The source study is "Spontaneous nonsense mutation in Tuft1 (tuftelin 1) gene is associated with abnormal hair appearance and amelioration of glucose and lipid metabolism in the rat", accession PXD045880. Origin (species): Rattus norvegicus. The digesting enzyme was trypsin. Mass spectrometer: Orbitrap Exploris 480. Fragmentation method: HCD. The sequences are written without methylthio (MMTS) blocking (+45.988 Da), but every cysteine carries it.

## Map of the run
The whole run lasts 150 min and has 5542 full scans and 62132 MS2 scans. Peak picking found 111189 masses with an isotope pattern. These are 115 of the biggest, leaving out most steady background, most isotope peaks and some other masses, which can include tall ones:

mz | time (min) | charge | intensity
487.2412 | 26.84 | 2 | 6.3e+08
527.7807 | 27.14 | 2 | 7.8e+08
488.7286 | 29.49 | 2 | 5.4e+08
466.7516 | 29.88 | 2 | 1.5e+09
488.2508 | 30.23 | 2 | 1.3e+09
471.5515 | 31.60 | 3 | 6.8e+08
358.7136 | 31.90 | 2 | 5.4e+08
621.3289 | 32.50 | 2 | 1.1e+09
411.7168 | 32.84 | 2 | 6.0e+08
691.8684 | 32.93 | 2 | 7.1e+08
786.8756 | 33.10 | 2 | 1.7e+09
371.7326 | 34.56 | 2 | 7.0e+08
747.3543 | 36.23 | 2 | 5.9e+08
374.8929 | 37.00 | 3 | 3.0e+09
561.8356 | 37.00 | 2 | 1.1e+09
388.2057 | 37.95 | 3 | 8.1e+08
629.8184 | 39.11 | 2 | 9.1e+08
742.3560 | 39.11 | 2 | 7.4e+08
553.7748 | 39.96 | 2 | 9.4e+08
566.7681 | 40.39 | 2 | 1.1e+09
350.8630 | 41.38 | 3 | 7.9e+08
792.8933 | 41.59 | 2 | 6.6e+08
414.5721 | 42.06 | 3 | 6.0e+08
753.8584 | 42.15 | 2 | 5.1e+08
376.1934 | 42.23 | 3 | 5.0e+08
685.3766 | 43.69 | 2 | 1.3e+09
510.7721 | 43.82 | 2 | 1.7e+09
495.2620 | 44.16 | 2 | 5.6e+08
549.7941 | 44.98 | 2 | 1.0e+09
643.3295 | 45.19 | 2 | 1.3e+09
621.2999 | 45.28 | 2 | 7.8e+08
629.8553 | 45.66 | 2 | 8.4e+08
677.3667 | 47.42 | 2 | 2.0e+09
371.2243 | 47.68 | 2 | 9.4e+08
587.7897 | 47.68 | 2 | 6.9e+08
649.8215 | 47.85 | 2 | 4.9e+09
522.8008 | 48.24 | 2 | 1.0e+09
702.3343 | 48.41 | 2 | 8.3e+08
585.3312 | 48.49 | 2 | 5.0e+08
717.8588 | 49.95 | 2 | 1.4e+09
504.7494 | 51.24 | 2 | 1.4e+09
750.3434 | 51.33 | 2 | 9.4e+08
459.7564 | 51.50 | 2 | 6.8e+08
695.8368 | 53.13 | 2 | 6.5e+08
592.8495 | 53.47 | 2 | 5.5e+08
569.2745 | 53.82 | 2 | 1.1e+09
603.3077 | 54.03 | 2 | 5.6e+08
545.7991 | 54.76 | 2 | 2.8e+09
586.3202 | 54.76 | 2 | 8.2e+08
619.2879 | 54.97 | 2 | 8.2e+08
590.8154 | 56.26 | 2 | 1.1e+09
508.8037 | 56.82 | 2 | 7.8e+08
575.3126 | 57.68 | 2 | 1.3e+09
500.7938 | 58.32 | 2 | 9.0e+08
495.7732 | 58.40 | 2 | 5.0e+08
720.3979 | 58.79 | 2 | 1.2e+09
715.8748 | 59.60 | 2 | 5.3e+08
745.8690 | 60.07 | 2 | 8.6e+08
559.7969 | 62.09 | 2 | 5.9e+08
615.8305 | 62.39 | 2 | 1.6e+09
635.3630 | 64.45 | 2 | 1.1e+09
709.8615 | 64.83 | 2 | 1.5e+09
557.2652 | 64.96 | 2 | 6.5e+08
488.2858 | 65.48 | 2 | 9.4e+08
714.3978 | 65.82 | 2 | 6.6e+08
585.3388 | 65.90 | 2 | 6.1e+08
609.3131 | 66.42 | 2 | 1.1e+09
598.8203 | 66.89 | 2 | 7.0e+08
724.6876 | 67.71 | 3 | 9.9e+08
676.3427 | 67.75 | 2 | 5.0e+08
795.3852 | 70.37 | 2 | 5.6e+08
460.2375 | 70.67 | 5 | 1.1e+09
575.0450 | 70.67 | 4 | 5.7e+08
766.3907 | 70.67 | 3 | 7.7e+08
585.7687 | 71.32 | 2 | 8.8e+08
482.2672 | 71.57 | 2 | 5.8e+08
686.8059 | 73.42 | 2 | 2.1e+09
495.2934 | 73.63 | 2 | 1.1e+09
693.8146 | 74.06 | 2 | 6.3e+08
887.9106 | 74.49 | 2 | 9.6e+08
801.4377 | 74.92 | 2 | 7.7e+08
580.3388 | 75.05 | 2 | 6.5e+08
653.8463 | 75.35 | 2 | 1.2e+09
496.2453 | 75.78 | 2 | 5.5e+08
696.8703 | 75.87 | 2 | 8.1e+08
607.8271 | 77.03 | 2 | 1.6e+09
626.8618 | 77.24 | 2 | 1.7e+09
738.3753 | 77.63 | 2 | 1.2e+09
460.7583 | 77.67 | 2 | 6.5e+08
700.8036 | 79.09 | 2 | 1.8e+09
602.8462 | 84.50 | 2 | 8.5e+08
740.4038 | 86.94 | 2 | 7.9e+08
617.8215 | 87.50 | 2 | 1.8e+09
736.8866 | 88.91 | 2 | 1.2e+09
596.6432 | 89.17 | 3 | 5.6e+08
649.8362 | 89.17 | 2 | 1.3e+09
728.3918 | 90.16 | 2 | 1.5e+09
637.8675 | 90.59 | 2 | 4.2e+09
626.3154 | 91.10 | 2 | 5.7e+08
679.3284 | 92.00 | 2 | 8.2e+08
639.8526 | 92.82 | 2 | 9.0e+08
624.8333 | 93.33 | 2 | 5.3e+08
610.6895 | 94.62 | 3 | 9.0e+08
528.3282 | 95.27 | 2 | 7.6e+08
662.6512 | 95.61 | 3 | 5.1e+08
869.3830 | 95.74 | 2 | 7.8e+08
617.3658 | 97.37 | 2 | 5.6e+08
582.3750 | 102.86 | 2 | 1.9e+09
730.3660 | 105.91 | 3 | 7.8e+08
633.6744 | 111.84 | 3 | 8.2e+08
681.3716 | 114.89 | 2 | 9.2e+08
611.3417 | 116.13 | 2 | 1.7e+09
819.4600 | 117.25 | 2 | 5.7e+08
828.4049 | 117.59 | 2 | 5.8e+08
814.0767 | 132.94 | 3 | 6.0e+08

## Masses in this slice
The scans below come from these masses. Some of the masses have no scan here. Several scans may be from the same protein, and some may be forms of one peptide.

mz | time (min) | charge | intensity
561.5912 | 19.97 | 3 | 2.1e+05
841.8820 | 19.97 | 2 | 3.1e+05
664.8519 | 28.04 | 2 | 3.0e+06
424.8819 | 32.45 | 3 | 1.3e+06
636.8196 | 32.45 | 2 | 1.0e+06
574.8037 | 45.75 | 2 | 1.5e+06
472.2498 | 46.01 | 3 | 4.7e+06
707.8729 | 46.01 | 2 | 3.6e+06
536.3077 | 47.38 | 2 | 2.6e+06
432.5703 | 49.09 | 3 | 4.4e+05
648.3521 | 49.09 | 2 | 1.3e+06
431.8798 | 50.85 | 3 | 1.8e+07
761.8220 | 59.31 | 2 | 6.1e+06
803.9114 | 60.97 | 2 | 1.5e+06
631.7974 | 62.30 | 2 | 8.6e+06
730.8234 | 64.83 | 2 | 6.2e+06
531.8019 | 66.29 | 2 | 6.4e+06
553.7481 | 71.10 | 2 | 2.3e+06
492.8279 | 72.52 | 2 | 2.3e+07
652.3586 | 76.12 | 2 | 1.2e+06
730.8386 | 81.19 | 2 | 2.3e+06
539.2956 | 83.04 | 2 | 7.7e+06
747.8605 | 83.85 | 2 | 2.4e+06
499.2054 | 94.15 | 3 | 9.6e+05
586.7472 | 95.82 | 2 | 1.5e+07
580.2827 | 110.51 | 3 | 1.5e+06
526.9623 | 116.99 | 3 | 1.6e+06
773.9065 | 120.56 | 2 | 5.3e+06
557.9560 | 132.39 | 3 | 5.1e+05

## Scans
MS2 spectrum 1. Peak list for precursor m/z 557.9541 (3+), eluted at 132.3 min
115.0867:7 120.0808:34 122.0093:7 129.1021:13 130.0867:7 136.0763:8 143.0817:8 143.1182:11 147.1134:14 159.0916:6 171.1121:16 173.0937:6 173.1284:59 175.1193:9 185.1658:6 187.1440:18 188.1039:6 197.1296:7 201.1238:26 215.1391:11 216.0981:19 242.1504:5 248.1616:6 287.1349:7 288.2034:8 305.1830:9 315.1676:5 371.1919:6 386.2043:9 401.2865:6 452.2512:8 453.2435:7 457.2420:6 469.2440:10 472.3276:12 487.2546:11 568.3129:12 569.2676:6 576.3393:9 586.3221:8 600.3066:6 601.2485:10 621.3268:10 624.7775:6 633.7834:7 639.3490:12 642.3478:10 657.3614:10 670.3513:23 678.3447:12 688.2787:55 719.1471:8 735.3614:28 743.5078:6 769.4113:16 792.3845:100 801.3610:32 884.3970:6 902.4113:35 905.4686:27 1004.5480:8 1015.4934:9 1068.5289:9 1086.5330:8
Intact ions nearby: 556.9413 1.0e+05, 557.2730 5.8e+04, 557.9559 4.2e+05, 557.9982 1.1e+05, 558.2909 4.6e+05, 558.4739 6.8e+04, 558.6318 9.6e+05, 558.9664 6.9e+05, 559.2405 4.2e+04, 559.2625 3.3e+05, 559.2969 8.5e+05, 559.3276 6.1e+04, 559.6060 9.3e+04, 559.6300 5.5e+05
Leading candidate: TVNTAVALTLSCFGTK (0.99)
Source protein: Arginase-1 (Arg1, P07824)
Fragment assignments: immonium F 120.0808; y1-H2O 129.1021; y1-NH3 130.0867; int. AV-CO 143.1182; y1 147.1134; int. AV 171.1121; int. TA 173.0937; a2 173.1284; int. LT-CO 187.1440; int. NT-CO 188.1039; int. LT-H2O 197.1296; b2 201.1238; int. LT 215.1391; int. NT 216.0981; int. AVA 242.1504; y2 248.1616; int. NTA 287.1349; y3 305.1830; b3 315.1676; int. VNTA 386.2043; y4 452.2512; b5-H2O 469.2440; b5 487.2546; b6-H2O 568.3129; b6 586.3221; y5 601.2485; b7-H2O 639.3490; b7 657.3614; y13-H2O 2+ 670.3513; y6 688.2787; y7 801.3610; y8-H2O 884.3970; y8 902.4113; y9 1015.4934; y10-H2O 1068.5289; y10 1086.5330

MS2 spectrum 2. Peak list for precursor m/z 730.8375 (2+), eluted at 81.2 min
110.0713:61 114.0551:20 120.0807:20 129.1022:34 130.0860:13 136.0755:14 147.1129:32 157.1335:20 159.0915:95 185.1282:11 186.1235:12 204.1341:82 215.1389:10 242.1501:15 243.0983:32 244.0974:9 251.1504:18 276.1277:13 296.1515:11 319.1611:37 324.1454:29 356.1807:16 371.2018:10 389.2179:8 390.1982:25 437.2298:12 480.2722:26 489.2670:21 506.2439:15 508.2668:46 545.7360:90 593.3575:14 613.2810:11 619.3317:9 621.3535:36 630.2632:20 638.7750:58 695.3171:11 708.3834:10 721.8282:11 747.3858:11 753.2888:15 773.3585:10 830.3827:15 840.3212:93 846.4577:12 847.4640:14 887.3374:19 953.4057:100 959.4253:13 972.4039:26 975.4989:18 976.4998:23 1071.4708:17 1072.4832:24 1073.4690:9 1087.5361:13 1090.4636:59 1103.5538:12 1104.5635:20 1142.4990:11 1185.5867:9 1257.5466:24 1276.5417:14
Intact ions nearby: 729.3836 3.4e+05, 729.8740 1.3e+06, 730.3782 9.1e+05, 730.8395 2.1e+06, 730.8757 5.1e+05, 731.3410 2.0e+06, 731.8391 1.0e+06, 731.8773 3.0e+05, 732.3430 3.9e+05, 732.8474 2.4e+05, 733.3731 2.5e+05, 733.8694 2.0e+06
Leading candidate: ALWHLSCDVADGK (0.99)
Source protein: Glycogen debranching enzyme (Agl, A6HVA9)
Fragment assignments: immonium H 110.0713; y1-H2O 129.1022; y1-NH3 130.0860; y1 147.1129; a2 157.1335; immonium W 159.0915; b2 185.1282; y2-H2O 186.1235; y2 204.1341; int. HL 251.1504; int. WH-CO 296.1515; y3 319.1611; int. WH 324.1454; y4 390.1982; int. LWH 437.2298; a4 480.2722; y5 489.2670; b4 508.2668; y10 2+ 545.7360; a5 593.3575; b5 621.3535; y11-NH3 2+ 630.2632; y11 2+ 638.7750; y12 2+ 695.3171; b6 708.3834; parent-H2O 2+ 721.8282; y7 753.2888; y8 840.3212; y9 953.4057; b8 972.4039; b9 1071.4708; y10 1090.4636; b11 1257.5466; y11 1276.5417
Another precursor seems to contribute: FQLLEGPPESMGR (2+), giving b3 389.2179; y7 773.3585; y8 830.3827; y9 959.4253; y11 1185.5867

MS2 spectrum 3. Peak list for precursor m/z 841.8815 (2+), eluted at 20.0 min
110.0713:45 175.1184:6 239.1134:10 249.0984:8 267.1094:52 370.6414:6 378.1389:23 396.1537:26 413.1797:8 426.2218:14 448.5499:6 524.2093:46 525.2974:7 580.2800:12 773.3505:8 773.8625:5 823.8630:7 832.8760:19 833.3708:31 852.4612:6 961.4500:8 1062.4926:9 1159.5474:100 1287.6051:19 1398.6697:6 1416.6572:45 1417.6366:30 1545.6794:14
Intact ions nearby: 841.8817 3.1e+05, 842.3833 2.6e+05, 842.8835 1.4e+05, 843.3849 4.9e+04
Leading candidate: HEEQPTSGYEVHNR (0.99)
Source protein: Tight junction protein ZO-1 (Tjp1, A0A0G2K2P5)
Fragment assignments: immonium H 110.0713; y1 175.1184; a2 239.1134; b2-H2O 249.0984; b2 267.1094; b3-H2O 378.1389; b3 396.1537; y3 426.2218; b4 524.2093; y4 525.2974; y10 2+ 580.2800; y13 2+ 773.3505; parent-H2O 2+ 832.8760; parent-NH3 2+ 833.3708; y8 961.4500; y9 1062.4926; y10 1159.5474; y11 1287.6051; y12 1416.6572; y13 1545.6794

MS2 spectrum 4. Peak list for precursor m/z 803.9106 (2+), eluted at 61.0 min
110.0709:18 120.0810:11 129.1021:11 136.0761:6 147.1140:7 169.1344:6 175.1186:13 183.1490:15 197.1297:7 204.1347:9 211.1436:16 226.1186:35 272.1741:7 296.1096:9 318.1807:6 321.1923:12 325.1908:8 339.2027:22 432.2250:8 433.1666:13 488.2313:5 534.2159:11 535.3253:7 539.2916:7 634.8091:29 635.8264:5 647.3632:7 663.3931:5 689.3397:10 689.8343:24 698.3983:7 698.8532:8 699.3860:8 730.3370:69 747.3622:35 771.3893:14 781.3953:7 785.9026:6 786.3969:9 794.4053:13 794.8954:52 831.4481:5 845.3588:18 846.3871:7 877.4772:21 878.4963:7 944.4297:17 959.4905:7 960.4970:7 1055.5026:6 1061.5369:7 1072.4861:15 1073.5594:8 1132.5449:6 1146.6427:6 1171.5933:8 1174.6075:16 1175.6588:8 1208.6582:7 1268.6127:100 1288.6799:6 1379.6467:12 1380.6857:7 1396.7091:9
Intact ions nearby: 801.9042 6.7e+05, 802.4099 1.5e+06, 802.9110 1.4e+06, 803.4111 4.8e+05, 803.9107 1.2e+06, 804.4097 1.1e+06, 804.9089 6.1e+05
Leading candidate: LPQPVQVDPVTHCK (0.99)
Source protein: Integrin beta-1 (Itgb1, P49134)
Fragment assignments: immonium H 110.0709; y1-H2O 129.1021; y1 147.1140; int. PV-CO 169.1344; a2 183.1490; int. PV 197.1297; b2 211.1436; int. PQ 226.1186; y2 296.1096; b3-H2O 321.1923; b3 339.2027; y3 433.1666; y4 534.2159; b5 535.3253; y11 2+ 634.8091; y12-H2O 2+ 689.8343; y6 730.3370; y13 2+ 747.3622; parent-H2O 2+ 794.8954; y7 845.3588; b8 877.4772; y8 944.4297; y9 1072.4861; y11 1268.6127; y12-NH3 1379.6467

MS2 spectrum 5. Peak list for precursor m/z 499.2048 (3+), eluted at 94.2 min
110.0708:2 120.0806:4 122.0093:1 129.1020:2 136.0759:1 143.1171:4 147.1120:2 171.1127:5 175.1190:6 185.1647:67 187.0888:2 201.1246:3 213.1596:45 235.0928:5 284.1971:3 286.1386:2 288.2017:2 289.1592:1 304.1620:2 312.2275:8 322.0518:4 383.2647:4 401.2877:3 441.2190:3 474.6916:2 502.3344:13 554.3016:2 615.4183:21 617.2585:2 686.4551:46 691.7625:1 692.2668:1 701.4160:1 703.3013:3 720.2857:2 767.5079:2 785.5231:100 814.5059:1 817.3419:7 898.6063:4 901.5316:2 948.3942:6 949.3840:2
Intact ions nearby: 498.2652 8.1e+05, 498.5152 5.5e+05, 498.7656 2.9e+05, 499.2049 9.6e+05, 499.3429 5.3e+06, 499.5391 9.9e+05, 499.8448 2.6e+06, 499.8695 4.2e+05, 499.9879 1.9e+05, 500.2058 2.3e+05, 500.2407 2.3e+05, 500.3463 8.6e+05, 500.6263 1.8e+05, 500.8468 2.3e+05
Leading candidate: LCGDLMNCLHER (0.90)
Source protein: Protein kinase C and casein kinase substrate in neurons 2 protein (Pacsin2, Q9QY17)
Fragment assignments: immonium H 110.0708; y1 175.1190; a2 235.0928; y2 304.1620; y3 441.2190; y7 2+ 474.6916; y4 554.3016; y10 2+ 617.2585; y11 2+ 691.7625; y11 2+ M+1 692.2668; y5 703.3013; y6 817.3419; y7 948.3942
Another precursor seems to contribute: VIVALTLLR (2+), giving b2 213.1596; y2 288.2017; b3 312.2275; b4 383.2647; y3 401.2877; y4 502.3344; y5 615.4183; y6 686.4551; y7 785.5231; y8 898.6063

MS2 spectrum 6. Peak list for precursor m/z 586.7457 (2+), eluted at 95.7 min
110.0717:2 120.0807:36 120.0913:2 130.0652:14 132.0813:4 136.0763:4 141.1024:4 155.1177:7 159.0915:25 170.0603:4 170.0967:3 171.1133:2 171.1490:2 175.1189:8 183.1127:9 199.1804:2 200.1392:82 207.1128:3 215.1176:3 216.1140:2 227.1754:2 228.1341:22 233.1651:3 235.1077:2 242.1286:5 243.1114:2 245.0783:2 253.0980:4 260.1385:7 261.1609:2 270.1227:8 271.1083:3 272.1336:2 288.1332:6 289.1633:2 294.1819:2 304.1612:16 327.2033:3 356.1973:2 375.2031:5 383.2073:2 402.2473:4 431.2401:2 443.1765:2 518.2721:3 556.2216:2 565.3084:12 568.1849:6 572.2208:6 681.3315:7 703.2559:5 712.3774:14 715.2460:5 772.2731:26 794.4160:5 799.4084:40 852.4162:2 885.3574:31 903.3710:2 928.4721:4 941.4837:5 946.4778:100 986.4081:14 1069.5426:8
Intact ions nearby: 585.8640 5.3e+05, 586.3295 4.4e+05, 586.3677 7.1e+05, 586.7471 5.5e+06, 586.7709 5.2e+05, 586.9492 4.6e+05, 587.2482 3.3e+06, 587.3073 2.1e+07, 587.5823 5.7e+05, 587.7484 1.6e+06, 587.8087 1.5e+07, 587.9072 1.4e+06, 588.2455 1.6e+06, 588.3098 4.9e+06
Leading candidate: WTLGFCDER (0.99)
Source protein: 6-phosphogluconolactonase (Pgls, P85971)
Fragment assignments: immonium F 120.0807; immonium W 159.0915; y1 175.1189; a2 260.1385; b2-H2O 270.1227; b2 288.1332; y2 304.1612; b3-H2O 383.2073; y4 568.1849; y5 715.2460; y6 772.2731; y7 885.3574; y8 986.4081

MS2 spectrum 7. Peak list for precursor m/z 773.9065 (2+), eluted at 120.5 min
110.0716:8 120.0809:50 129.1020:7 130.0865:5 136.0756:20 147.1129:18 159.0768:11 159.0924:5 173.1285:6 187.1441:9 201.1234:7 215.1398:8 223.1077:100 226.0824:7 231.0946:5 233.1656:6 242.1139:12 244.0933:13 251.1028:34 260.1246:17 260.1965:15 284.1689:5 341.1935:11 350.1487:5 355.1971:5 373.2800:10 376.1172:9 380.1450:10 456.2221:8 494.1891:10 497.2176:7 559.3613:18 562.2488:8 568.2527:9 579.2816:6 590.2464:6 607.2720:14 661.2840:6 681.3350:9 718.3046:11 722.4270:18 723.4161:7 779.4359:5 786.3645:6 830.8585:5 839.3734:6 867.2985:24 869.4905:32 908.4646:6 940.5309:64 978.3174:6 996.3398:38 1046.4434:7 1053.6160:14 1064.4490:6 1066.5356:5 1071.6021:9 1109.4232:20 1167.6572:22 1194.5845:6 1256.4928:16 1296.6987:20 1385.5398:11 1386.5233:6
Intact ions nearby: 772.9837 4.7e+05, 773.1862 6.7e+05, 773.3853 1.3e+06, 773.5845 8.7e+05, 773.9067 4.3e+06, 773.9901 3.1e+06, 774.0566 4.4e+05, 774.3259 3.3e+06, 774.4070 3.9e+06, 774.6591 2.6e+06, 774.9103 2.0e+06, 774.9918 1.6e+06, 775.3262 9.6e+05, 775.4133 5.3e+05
Leading candidate: SYENLAFYWILK (0.99)
Source protein: Retinoid-inducible serine carboxypeptidase (Scpep1, Q920A6)
Fragment assignments: immonium F 120.0809; y1-H2O 129.1020; y1-NH3 130.0865; immonium Y 136.0756; y1 147.1129; immonium W 159.0924; a2 223.1077; int. EN-H2O 226.0824; int. EN 244.0933; b2 251.1028; y2 260.1965; int. YW 350.1487; y3 373.2800; b3 380.1450; b4 494.1891; int. FYW 497.2176; y4 559.3613; int. AFYW 568.2527; a5 579.2816; b5-NH3 590.2464; b5 607.2720; b6-NH3 661.2840; y5 722.4270; y6 869.4905; y7 940.5309; y8 1053.6160; y9 1167.6572; y10 1296.6987

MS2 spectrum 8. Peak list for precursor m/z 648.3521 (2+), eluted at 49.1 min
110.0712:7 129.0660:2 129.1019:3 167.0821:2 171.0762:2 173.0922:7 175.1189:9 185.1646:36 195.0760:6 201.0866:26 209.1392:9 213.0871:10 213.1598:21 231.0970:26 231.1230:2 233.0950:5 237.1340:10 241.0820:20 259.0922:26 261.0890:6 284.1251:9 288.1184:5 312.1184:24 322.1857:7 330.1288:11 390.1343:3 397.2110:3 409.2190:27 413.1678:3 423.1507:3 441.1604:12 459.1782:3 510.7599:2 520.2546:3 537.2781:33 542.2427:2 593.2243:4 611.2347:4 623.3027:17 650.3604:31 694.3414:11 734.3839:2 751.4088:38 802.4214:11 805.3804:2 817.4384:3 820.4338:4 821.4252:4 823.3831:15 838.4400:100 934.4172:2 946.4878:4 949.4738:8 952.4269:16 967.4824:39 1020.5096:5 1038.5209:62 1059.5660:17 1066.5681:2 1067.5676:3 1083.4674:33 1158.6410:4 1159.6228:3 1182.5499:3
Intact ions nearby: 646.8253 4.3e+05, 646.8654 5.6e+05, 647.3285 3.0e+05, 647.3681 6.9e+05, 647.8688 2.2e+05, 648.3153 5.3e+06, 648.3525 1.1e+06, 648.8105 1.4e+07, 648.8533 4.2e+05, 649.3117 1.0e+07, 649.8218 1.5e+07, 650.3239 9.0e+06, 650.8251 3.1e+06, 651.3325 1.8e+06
Leading candidate: HVLETEVAELR (0.90)
Source protein: Lamin B2 (Lmnb2, A0ABK0L756)
Fragment assignments: immonium H 110.0712; y1 175.1189; a2 209.1392; b2 237.1340; y7 2+ 409.2190; y7 817.4384; y8 946.4878; y9 1059.5660; y10 1158.6410

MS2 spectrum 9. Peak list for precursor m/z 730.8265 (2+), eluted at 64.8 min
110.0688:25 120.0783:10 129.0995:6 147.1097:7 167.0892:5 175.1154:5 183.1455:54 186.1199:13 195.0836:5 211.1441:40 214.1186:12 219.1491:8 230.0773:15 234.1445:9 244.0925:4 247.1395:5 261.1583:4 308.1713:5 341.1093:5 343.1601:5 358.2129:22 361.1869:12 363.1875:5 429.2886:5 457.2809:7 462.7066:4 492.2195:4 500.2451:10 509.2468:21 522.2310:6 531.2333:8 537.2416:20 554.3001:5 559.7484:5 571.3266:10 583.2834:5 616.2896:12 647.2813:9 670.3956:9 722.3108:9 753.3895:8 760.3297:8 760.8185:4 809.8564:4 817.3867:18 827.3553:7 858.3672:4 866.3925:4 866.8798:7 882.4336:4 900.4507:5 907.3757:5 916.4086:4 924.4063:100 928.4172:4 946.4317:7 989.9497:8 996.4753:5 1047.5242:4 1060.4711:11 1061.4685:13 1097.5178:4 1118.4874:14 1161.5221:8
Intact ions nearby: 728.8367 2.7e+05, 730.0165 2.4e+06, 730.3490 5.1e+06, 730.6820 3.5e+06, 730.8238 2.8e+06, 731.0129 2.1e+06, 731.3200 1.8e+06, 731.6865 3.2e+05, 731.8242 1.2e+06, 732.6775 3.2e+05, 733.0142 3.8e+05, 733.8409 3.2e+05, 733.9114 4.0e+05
Leading candidate: NDLGHPFCENLR (0.90)
Source protein: Glycogen debranching enzyme (Agl, A6HVA9)
Fragment assignments: b2 230.0773; int. LGH 308.1713; b3 343.1601; y7 2+ 462.7066; a5 509.2468; y8-H2O 2+ 522.2310; y8 2+ 531.2333; b5 537.2416; y9 2+ 559.7484; y10 2+ 616.2896; parent-NH3 2+ 722.3108; y6 827.3553; y7-NH3 907.3757; y7 924.4063; y8 1061.4685; y9 1118.4874

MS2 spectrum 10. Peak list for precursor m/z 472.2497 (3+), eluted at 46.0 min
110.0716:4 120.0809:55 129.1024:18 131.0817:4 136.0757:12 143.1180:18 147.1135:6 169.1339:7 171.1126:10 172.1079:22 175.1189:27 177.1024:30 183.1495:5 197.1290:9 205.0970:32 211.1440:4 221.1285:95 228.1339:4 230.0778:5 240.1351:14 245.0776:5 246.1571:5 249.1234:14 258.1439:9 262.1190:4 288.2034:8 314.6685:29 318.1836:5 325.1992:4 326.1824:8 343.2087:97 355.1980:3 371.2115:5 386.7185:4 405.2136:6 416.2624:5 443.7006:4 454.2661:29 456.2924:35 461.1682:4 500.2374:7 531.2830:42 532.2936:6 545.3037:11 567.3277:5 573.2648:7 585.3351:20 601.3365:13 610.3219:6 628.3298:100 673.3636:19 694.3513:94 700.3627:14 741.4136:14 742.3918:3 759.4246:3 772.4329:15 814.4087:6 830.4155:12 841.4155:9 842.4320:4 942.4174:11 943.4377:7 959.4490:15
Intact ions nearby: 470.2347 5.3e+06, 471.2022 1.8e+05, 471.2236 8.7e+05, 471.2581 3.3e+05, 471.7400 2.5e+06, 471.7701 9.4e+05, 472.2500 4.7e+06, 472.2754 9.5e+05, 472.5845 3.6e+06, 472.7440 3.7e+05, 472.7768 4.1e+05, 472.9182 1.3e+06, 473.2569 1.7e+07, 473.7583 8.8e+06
Leading candidate: KEPVFNDELPAR (0.99)
Source protein: Flavin-containing monooxygenase 3 (Fmo3, Q9EQ76)
Fragment assignments: immonium F 120.0809; y3 2+ 172.1079; y1 175.1189; b2-H2O 240.1351; y2 246.1571; b2 258.1439; y3-H2O 325.1992; y3-NH3 326.1824; y3 343.2087; b3 355.1980; b4 454.2661; y4 456.2924; y5-H2O 567.3277; int. PVFND 573.2648; y5 585.3351; b5 601.3365; y6 700.3627; y7 814.4087; b8-NH3 942.4174; b8 959.4490

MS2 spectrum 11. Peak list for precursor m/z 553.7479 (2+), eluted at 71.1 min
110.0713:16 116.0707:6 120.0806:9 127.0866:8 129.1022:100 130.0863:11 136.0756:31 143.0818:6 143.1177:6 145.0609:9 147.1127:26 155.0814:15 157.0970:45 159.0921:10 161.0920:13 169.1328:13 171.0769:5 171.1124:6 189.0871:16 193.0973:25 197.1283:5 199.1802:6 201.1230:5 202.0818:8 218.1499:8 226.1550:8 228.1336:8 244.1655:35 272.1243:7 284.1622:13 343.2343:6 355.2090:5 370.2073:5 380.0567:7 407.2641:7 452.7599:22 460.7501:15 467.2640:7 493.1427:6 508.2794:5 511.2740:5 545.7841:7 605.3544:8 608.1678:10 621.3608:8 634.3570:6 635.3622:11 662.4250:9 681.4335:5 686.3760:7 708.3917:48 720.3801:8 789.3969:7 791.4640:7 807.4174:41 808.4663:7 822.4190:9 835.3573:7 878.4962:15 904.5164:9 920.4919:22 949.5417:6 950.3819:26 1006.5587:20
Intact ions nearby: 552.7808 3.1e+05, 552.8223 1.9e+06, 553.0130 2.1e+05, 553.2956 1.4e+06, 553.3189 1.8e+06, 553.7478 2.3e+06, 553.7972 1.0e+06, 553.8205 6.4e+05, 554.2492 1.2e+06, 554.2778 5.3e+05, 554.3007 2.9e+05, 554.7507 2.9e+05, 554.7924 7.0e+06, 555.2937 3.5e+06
Leading candidate: GVDCDIDVPK (0.99)
Source protein: Tyrosine-protein phosphatase non-receptor type 11 (Ptpn11, P41499)
Fragment assignments: a2 129.1022; y1-NH3 130.0863; y1 147.1127; b2 157.0970; y2-H2O 226.1550; y2 244.1655; b3 272.1243; y3 343.2343; int. DCD 380.0567; int. DCDI 493.1427; y6 686.3760

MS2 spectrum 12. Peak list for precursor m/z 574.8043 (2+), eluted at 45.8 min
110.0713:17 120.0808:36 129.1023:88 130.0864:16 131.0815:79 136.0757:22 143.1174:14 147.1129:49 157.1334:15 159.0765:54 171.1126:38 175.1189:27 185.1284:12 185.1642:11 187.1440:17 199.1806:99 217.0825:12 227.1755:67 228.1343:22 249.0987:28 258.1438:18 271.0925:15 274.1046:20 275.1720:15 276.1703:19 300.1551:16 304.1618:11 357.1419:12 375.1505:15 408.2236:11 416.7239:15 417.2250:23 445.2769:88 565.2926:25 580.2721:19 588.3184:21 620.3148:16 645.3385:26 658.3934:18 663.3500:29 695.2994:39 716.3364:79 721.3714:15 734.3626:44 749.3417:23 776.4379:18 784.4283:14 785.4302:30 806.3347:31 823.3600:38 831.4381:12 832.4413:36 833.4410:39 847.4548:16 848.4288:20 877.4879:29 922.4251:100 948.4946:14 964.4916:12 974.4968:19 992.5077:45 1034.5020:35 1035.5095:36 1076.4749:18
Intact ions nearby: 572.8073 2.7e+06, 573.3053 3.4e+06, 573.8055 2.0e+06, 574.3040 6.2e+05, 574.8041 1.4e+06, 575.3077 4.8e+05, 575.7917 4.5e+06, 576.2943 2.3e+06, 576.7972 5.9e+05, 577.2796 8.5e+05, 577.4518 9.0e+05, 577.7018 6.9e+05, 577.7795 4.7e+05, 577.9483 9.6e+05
Leading candidate: IIVQDGDNFK (0.99)
Source protein: Retinol-binding protein 2 (Rbp2, P06768)
Fragment assignments: immonium F 120.0808; y1-H2O 129.1023; y1-NH3 130.0864; y1 147.1129; a2 199.1806; b2 227.1755; y2-H2O 276.1703; y3 408.2236; y5 580.2721; y6 695.2994; y7-NH3 806.3347; y7 823.3600; y8 922.4251; y9 1035.5095

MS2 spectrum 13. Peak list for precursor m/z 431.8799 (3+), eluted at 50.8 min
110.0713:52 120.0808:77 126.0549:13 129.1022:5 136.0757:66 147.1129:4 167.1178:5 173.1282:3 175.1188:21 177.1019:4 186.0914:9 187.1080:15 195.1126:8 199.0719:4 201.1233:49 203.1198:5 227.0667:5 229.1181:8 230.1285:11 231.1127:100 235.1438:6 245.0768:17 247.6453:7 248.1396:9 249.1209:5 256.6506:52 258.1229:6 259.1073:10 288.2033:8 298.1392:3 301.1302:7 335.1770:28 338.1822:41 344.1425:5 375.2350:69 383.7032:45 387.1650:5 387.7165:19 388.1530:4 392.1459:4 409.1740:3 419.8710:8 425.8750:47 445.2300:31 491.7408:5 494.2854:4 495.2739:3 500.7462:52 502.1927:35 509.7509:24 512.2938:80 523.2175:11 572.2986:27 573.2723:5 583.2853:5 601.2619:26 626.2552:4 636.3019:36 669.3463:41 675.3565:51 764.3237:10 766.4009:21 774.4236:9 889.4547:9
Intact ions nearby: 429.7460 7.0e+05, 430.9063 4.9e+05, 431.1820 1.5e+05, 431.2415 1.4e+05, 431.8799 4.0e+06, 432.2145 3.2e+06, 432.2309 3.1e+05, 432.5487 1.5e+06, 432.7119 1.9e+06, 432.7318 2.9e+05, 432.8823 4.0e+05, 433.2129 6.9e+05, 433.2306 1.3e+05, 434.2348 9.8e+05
Leading candidate: QFEDVYHSLR (0.99)
Source protein: Arylacetamide deacetylase (Aadac, Q9QZH8)
Fragment assignments: immonium H 110.0713; immonium F 120.0808; immonium Y 136.0757; int. SL-CO 173.1282; y1 175.1188; int. SL 201.1233; int. ED-H2O 227.0667; int. ED 245.0768; y4-H2O 2+ 247.6453; a2 248.1396; y4 2+ 256.6506; b2-H2O 258.1229; b2-NH3 259.1073; y2 288.2033; int. YH 301.1302; y5 2+ 338.1822; int. EDV 344.1425; y3 375.2350; b3-H2O 387.1650; y6 2+ 387.7165; b3-NH3 388.1530; int. FED 392.1459; parent-H2O 3+ 425.8750; y7 2+ 445.2300; y4-H2O 494.2854; y8-H2O 2+ 500.7462; b4-H2O 502.1927; y8 2+ 509.7509; y4 512.2938; y9 2+ 583.2853; b5-H2O 601.2619; y5 675.3565; b6-H2O 764.3237; y6 774.4236; y7 889.4547

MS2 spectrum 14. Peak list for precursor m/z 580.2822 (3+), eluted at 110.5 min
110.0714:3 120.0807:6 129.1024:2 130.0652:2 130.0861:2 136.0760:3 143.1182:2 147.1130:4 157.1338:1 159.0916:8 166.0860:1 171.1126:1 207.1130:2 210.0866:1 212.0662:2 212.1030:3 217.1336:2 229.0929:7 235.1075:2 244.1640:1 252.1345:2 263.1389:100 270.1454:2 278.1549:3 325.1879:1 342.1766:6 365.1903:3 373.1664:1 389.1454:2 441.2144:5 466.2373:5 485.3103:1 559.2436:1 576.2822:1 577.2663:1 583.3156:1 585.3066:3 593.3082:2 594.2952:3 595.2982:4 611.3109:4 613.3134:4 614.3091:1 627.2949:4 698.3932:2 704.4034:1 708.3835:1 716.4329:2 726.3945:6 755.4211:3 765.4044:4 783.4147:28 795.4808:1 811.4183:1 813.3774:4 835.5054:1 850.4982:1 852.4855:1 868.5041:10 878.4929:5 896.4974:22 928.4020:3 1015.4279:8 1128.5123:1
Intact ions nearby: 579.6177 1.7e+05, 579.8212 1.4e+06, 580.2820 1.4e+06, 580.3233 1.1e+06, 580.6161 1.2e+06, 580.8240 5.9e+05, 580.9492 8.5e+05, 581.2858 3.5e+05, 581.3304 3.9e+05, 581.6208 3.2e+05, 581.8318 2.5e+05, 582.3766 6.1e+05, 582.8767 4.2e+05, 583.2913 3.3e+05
Leading candidate: NNLPTAISDWWYMK (0.99)
Source protein: Flavin-containing monooxygenase 3 (Fmo3, Q9EQ76)
Fragment assignments: y1-H2O 129.1024; y1-NH3 130.0861; immonium Y 136.0760; y1 147.1130; immonium W 159.0916; b2-NH3 212.0662; b2 229.0929; int. PTA-H2O 252.1345; int. PTA 270.1454; y2 278.1549; int. NLP 325.1879; b3 342.1766; int. SDW 389.1454; y3 441.2144; a6 583.3156; b6-H2O 593.3082; b6-NH3 594.2952; b6 611.3109; y4 627.2949; b8 811.4183; y5 813.3774; y6 928.4020; y7 1015.4279; y8 1128.5123

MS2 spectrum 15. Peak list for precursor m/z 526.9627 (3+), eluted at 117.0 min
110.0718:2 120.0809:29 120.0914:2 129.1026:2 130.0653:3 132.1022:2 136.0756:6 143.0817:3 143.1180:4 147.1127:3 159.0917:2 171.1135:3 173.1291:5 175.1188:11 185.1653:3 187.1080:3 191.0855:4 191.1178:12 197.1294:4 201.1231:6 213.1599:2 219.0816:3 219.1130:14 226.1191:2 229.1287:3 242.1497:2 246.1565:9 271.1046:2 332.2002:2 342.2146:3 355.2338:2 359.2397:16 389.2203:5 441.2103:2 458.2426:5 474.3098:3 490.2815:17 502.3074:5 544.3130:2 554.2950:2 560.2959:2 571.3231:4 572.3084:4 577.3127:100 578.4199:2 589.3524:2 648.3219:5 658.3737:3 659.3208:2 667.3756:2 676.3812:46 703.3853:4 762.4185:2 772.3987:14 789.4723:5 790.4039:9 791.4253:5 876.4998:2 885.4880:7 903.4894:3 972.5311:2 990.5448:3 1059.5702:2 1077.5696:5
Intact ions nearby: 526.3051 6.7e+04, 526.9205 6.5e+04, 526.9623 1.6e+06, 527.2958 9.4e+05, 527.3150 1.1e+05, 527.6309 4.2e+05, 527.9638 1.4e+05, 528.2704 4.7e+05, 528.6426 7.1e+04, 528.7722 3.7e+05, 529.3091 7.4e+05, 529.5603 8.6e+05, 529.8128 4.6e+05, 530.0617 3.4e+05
Leading candidate: FALGLSGGSLVSMLAR (0.99)
Source protein: 6-phosphogluconolactonase (Pgls, P85971)
Fragment assignments: immonium F 120.0809; int. LG-CO 143.1180; int. LG 171.1135; int. LS-CO 173.1291; y1 175.1188; int. LV-CO 185.1653; int. VS 187.1080; int. SM-CO 191.0855; a2 191.1178; int. LS 201.1231; int. LV 213.1599; int. SM 219.0816; b2 219.1130; y2-NH3 229.1287; int. ALG 242.1497; y2 246.1565; b3 332.2002; y3-NH3 342.2146; int. ALGL 355.2338; y3 359.2397; b4 389.2203; a5 474.3098; y4 490.2815; b5 502.3074; y5-NH3 560.2959; b6-H2O 571.3231; y5 577.3127; y6-H2O 658.3737; y6 676.3812; b8 703.3853; a9 762.4185; b9-H2O 772.3987; y7 789.4723; b9 790.4039; y8 876.4998; b10-H2O 885.4880; b10 903.4894; y10-H2O 972.5311; y10 990.5448; y11-H2O 1059.5702; y11 1077.5696

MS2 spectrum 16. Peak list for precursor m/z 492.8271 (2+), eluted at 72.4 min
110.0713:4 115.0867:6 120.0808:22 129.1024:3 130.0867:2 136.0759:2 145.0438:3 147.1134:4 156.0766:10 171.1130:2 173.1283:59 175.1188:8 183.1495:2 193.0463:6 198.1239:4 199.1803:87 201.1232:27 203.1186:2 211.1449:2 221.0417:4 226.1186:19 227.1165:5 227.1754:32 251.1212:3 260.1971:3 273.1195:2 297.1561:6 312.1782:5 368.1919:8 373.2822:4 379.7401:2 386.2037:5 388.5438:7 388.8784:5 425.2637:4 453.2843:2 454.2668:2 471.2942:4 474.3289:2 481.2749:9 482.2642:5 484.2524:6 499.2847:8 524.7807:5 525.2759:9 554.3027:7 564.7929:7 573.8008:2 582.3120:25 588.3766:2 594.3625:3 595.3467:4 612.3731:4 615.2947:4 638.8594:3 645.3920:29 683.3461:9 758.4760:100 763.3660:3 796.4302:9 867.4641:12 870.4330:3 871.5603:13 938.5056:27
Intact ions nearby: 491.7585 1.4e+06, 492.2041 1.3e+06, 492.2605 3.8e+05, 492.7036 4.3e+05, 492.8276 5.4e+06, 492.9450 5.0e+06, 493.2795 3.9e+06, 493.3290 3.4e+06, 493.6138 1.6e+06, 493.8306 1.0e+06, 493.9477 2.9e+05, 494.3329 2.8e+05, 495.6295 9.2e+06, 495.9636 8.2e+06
Leading candidate: IILGNTLLK (0.99)
Source protein: Arylacetamide deacetylase (Aadac, Q9QZH8)
Fragment assignments: y1-H2O 129.1024; y1-NH3 130.0867; y1 147.1134; int. LG 171.1130; a2 199.1803; b2 227.1754; y2 260.1971; int. GNT 273.1195; y3 373.2822; y7 2+ 379.7401; int. LGNT 386.2037; y4 474.3289; y5 588.3766; b6-H2O 594.3625; b6-NH3 595.3467; b6 612.3731; y6 645.3920; y7 758.4760; y8 871.5603
Another precursor seems to contribute: SILPQAALEEIHR (3+), giving y1 175.1188; b2 201.1232; y2 312.1782; y3 425.2637; y4 554.3027; y5 683.3461; y6 796.4302; y7 867.4641; y8 938.5056

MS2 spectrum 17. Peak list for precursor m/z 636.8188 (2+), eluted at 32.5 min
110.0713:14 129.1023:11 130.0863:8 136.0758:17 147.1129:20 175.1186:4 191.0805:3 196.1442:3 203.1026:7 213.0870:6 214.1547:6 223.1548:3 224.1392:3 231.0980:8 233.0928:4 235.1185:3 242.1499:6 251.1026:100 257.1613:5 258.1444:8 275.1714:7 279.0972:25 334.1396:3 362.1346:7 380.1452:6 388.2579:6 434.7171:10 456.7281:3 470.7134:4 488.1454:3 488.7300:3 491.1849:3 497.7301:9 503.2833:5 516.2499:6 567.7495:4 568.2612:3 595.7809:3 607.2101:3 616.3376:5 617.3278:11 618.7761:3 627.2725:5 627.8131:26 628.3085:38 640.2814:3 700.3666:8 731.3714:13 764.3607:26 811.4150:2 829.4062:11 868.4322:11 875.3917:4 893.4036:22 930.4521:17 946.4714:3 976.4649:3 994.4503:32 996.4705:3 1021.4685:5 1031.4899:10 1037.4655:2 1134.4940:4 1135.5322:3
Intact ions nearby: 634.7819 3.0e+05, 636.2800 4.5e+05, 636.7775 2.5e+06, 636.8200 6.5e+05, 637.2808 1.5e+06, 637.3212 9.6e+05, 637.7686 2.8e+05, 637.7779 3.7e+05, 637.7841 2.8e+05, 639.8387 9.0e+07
Leading candidate: QLYHDVENVR (0.99)
Source protein: RCG51066 (Elmod2, A6IYF4)
Fragment assignments: immonium H 110.0713; immonium Y 136.0758; y1 175.1186; a2 214.1547; b2-H2O 224.1392; b2 242.1499; y2-NH3 257.1613; y7 2+ 434.7171; y8 2+ 516.2499; y5 616.3376; parent-H2O 2+ 627.8131; parent-NH3 2+ 628.3085; b5-NH3 640.2814; y6 731.3714; y7 868.4322; y8 1031.4899
Another precursor seems to contribute: DYTEM[Oxidation]NDLQK (2+), giving y1 147.1129; y2 275.1714; b2 279.0972; b3 380.1452; y3 388.2579; y4 503.2833; y5 617.3278; y6 764.3607; y7 893.4036; y8 994.4503

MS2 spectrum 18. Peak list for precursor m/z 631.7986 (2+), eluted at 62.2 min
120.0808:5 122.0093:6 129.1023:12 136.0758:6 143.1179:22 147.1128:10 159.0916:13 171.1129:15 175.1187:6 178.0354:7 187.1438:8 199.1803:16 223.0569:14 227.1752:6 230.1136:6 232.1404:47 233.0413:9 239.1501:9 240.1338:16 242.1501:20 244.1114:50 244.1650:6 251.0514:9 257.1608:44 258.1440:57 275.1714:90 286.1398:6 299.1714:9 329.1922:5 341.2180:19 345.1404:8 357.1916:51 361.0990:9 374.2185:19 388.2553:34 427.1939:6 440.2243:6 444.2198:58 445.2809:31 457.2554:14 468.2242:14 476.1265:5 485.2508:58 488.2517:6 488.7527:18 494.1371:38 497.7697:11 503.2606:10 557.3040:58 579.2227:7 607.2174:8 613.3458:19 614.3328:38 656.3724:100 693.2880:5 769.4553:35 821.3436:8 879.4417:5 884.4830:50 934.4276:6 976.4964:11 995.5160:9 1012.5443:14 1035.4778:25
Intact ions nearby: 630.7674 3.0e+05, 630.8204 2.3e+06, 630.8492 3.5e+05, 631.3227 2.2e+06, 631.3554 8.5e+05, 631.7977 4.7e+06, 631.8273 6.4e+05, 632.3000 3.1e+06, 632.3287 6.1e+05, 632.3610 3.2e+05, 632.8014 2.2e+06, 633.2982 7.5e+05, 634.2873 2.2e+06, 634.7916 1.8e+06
Leading candidate: CTQDIVLPDGR (0.99)
Source protein: Cytochrome P450 4F4 (Cyp4f4, P51869) (or a close relative)
Fragment assignments: a1 122.0093; y1 175.1187; a2 223.0569; y2 232.1404; b2-H2O 233.0413; b2 251.0514; int. TQD 345.1404; b3-H2O 361.0990; y4-NH3 427.1939; y4 444.2198; b4-H2O 476.1265; b4 494.1371; y9-H2O 2+ 497.7697; y5 557.3040; a5 579.2227; b5 607.2174; y6 656.3724; y7 769.4553; y8 884.4830; y9-NH3 995.5160; y9 1012.5443

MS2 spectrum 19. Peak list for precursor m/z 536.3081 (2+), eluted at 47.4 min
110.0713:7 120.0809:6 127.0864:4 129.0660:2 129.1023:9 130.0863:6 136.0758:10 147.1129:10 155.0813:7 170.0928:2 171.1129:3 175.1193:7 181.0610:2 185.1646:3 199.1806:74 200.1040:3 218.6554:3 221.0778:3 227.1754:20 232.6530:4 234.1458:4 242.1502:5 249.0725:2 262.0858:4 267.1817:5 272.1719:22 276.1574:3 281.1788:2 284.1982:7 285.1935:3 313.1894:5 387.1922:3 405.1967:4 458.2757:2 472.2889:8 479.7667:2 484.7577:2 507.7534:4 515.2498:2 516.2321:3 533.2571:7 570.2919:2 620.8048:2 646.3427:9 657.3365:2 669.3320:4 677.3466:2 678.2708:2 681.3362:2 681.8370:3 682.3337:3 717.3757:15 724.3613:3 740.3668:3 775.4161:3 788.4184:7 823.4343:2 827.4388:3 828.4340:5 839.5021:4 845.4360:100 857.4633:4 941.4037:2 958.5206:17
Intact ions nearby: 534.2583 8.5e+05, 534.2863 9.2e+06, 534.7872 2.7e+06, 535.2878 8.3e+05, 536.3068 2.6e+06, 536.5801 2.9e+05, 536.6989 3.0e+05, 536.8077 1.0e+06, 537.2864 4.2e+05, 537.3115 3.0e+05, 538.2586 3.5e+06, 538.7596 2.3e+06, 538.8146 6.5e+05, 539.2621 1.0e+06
Leading candidate: LLGAALQEEK (0.99)
Source protein: Adenylyltransferase and sulfurtransferase MOCS3 (Mocs3, A0ABK0L1R3)
Fragment assignments: int. GA 129.0660; y1-H2O 129.1023; y1-NH3 130.0863; y1 147.1129; int. LG 171.1129; a2 199.1806; int. GAA 200.1040; b2 227.1754; int. LQ 242.1502; y2 276.1574; b3 284.1982; int. ALQ 313.1894; y3-H2O 387.1922; y3 405.1967; y9 2+ 479.7667; y4-H2O 515.2498; y4-NH3 516.2321; y4 533.2571; y5 646.3427; y6 717.3757; y7 788.4184; y8-H2O 827.4388; y8 845.4360; y9 958.5206

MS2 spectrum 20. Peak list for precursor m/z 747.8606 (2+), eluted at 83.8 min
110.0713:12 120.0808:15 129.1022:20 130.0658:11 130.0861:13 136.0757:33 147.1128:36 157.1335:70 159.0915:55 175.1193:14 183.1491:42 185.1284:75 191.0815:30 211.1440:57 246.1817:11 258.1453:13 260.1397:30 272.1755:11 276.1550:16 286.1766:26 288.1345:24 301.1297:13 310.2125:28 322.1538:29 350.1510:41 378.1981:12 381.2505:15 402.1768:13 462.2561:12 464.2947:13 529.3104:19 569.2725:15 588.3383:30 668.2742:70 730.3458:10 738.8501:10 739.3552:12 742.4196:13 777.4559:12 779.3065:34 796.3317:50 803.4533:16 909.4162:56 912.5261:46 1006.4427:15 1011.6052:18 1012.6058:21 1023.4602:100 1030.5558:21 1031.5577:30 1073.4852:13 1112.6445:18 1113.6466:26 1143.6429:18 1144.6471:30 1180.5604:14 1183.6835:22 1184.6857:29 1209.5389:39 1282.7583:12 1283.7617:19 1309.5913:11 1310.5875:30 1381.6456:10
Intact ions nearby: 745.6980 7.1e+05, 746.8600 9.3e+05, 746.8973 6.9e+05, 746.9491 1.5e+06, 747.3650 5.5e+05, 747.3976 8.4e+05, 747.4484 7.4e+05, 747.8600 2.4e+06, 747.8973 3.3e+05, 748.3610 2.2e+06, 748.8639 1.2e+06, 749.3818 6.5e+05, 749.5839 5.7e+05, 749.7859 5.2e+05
Leading candidate: LATWNLQGCSVEK (0.99)
Source protein: Endonuclease/exonuclease/phosphatase family domain-containing protein 1 (Eepd1, Q5XI74)
Fragment assignments: y1-H2O 129.1022; y1-NH3 130.0861; y1 147.1128; a2 157.1335; immonium W 159.0915; b2 185.1284; y2-H2O 258.1453; int. TW-CO 260.1397; y2 276.1550; b3 286.1766; int. TW 288.1345; int. WN 301.1297; int. TWN 402.1768; y4 462.2561; b5-NH3 569.2725; y6 668.2742; parent-H2O 2+ 738.8501; parent-H2O 2+ M+1 739.3552; y7-NH3 779.3065; y7 796.3317; y8 909.4162; y9 1023.4602; y10 1209.5389; y11 1310.5875
Another precursor seems to contribute: YWLSQNLPISSGK (2+), giving b2 350.1510; y4 378.1981; y6 588.3383; y10 1030.5558; y11 1143.6429

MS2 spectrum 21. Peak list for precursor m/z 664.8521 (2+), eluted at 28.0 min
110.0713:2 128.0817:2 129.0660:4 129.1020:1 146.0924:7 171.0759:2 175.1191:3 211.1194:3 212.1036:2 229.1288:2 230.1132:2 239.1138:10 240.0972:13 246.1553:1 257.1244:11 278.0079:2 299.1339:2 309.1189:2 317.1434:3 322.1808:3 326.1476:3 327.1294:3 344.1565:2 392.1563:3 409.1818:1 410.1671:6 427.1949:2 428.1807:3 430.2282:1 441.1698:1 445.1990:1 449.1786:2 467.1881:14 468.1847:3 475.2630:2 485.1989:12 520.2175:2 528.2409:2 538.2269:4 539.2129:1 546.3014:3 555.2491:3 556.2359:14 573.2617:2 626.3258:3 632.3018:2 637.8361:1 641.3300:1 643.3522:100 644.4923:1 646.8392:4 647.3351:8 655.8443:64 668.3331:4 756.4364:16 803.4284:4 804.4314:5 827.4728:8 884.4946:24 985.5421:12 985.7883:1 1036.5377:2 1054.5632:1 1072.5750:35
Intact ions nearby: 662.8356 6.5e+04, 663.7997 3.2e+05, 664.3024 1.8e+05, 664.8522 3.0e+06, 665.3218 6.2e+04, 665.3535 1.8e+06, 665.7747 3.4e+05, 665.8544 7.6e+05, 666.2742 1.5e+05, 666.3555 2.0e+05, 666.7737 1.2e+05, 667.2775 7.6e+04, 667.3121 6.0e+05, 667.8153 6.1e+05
Leading candidate: QQSTGAIPATQAR (0.99)
Source protein: Target of myb1 homolog (Chicken) (Tom1, Q5XI21)
Fragment assignments: int. GA 129.0660; y1 175.1191; int. TQ-H2O 212.1036; a2 229.1288; int. TQ 230.1132; b2-H2O 239.1138; b2-NH3 240.0972; y2 246.1553; b2 257.1244; int. QST-H2O 299.1339; int. QST 317.1434; y6 2+ 322.1808; b3-H2O 326.1476; b3-NH3 327.1294; b3 344.1565; b4-H2O 427.1949; b4-NH3 428.1807; y4 475.2630; b5-NH3 485.1989; y5 546.3014; b6-H2O 555.2491; b6-NH3 556.2359; b6 573.2617; y6-NH3 626.3258; y6 643.3522; parent-H2O 2+ 655.8443; b7-H2O 668.3331; y7 756.4364; y8 827.4728; y9 884.4946; y10 985.5421; y11-H2O 1054.5632; y11 1072.5750

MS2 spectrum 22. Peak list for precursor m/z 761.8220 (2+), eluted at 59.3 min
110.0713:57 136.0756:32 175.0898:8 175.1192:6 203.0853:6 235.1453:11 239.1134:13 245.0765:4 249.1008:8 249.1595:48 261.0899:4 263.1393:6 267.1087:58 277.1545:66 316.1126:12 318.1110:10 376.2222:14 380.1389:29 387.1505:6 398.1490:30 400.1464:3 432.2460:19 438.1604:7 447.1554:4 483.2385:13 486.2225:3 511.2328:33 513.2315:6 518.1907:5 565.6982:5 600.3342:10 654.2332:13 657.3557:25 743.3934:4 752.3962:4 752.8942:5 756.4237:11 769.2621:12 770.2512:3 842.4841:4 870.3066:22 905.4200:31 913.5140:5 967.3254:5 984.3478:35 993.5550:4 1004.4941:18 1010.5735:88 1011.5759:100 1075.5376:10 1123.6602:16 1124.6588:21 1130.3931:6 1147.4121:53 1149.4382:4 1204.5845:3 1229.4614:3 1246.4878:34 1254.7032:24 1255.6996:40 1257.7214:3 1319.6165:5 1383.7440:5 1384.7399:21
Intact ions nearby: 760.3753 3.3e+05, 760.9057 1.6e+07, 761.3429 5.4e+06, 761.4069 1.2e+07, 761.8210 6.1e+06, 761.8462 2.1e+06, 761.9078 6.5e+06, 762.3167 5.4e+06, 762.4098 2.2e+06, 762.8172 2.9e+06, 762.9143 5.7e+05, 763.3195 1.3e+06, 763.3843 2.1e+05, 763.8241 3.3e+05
Leading candidate: LYVYNTDTDNCR (0.99)
Source protein: Golgi reassembly-stacking protein 2 (Gorasp2, Q9R064)
Fragment assignments: immonium Y 136.0756; y1 175.1192; a2 249.1595; b2 277.1545; b3 376.2222; y3 438.1604; y9-NH3 2+ 565.6982; y5 654.2332; y6 769.2621; y7 870.3066; y8-NH3 967.3254; y8 984.3478; y9-NH3 1130.3931; y9 1147.4121; y10-NH3 1229.4614; y10 1246.4878
Another precursor seems to contribute: MADEAVCVGPAPTSK (2+), giving b2 203.0853; b3 318.1110; y4 432.2460; b4 447.1554; b5 518.1907; y6 600.3342; y7 657.3557; y8 756.4237; y9 905.4200; y10 1004.4941

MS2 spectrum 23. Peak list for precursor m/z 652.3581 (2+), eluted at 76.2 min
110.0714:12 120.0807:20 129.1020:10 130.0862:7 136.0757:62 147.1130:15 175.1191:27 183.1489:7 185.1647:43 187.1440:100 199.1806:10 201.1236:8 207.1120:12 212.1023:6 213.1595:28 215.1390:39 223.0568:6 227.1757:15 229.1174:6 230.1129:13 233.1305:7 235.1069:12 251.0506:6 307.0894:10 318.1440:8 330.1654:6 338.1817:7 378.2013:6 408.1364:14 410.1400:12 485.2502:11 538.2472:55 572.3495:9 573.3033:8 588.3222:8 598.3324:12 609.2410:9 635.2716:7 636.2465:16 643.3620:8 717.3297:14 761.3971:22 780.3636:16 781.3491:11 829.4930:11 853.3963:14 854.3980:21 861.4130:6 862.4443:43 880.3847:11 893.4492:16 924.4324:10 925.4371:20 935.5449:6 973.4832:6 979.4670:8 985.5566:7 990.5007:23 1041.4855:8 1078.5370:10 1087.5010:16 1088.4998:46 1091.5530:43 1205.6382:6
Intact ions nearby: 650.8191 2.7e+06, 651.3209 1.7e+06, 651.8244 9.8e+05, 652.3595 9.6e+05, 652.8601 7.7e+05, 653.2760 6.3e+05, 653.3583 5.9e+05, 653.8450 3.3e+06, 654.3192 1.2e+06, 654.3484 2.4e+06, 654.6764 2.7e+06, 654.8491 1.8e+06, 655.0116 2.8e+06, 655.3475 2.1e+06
Leading candidate: VLTQTYIFYR (0.99)
Source protein: Cytochrome P450 4F4 (Cyp4f4, P51869)
Fragment assignments: immonium F 120.0807; immonium Y 136.0757; y1 175.1191; a2 185.1647; b2 213.1595; y2 338.1817; int. TYI 378.2013; y3 485.2502; y4 598.3324; y5 761.3971; y6 862.4443; y7-NH3 973.4832; y7 990.5007; y8 1091.5530

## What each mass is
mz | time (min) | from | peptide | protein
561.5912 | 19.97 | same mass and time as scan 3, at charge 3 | HEEQPTSGYEVHNR | Tjp1
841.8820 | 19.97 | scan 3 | HEEQPTSGYEVHNR | Tjp1
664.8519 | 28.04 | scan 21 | QQSTGAIPATQAR | Tom1
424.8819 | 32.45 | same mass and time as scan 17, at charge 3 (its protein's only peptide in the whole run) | QLYHDVENVR | Elmod2 (rests on one peptide)
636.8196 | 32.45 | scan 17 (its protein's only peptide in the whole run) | QLYHDVENVR | Elmod2 (rests on one peptide)
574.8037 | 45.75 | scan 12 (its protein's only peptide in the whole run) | IIVQDGDNFK | Rbp2 (rests on one peptide)
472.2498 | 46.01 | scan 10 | KEPVFNDELPAR | Fmo3
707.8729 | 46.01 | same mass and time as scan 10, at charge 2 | KEPVFNDELPAR | Fmo3
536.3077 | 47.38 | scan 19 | LLGAALQEEK | Mocs3
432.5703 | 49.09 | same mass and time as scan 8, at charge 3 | HVLETEVAELR | Lmnb2
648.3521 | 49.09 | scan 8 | HVLETEVAELR | Lmnb2
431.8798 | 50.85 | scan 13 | QFEDVYHSLR | Aadac
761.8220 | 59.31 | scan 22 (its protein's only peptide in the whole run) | LYVYNTDTDNCR | Gorasp2 (rests on one peptide)
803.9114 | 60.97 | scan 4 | LPQPVQVDPVTHCK | Itgb1
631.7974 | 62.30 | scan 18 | CTQDIVLPDGR | Cyp4f4 (or a close relative)
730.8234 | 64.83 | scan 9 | NDLGHPFCENLR | Agl
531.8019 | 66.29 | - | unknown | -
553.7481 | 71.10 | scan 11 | GVDCDIDVPK | Ptpn11
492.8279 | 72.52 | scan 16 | IILGNTLLK | Aadac
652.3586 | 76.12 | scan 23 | VLTQTYIFYR | Cyp4f4
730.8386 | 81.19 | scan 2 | ALWHLSCDVADGK | Agl
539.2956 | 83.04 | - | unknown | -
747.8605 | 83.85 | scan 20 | LATWNLQGCSVEK | Eepd1
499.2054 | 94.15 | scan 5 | LCGDLMNCLHER | Pacsin2
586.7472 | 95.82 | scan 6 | WTLGFCDER | Pgls
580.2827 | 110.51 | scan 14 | NNLPTAISDWWYMK | Fmo3
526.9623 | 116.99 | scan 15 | FALGLSGGSLVSMLAR | Pgls
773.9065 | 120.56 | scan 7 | SYENLAFYWILK | Scpep1
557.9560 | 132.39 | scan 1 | TVNTAVALTLSCFGTK | Arg1

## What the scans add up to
- Scans 2 and 9: 2 peptides of Glycogen debranching enzyme (Agl, A6HVA9). These scans cover residues 253-265 and 950-961 of its 1532 residues.
- Scans 6 and 15: 2 peptides of 6-phosphogluconolactonase (Pgls, P85971). These scans cover residues 41-56 and 73-81 of its 257 residues.
- Scans 10 and 14: 2 peptides of Flavin-containing monooxygenase 3 (Fmo3, Q9EQ76). These scans cover residues 245-258 and 280-291 of its 531 residues.
- Scans 13 and 16: 2 peptides of Arylacetamide deacetylase (Aadac, Q9QZH8). These scans cover residues 32-40 and 155-164 of its 398 residues.
- Scans 18 and 23: 2 peptides of Cytochrome P450 4F4 (Cyp4f4, P51869). These scans cover residues 34-43 and 402-412 of its 522 residues. 1 of the peptides could also come from a close relative.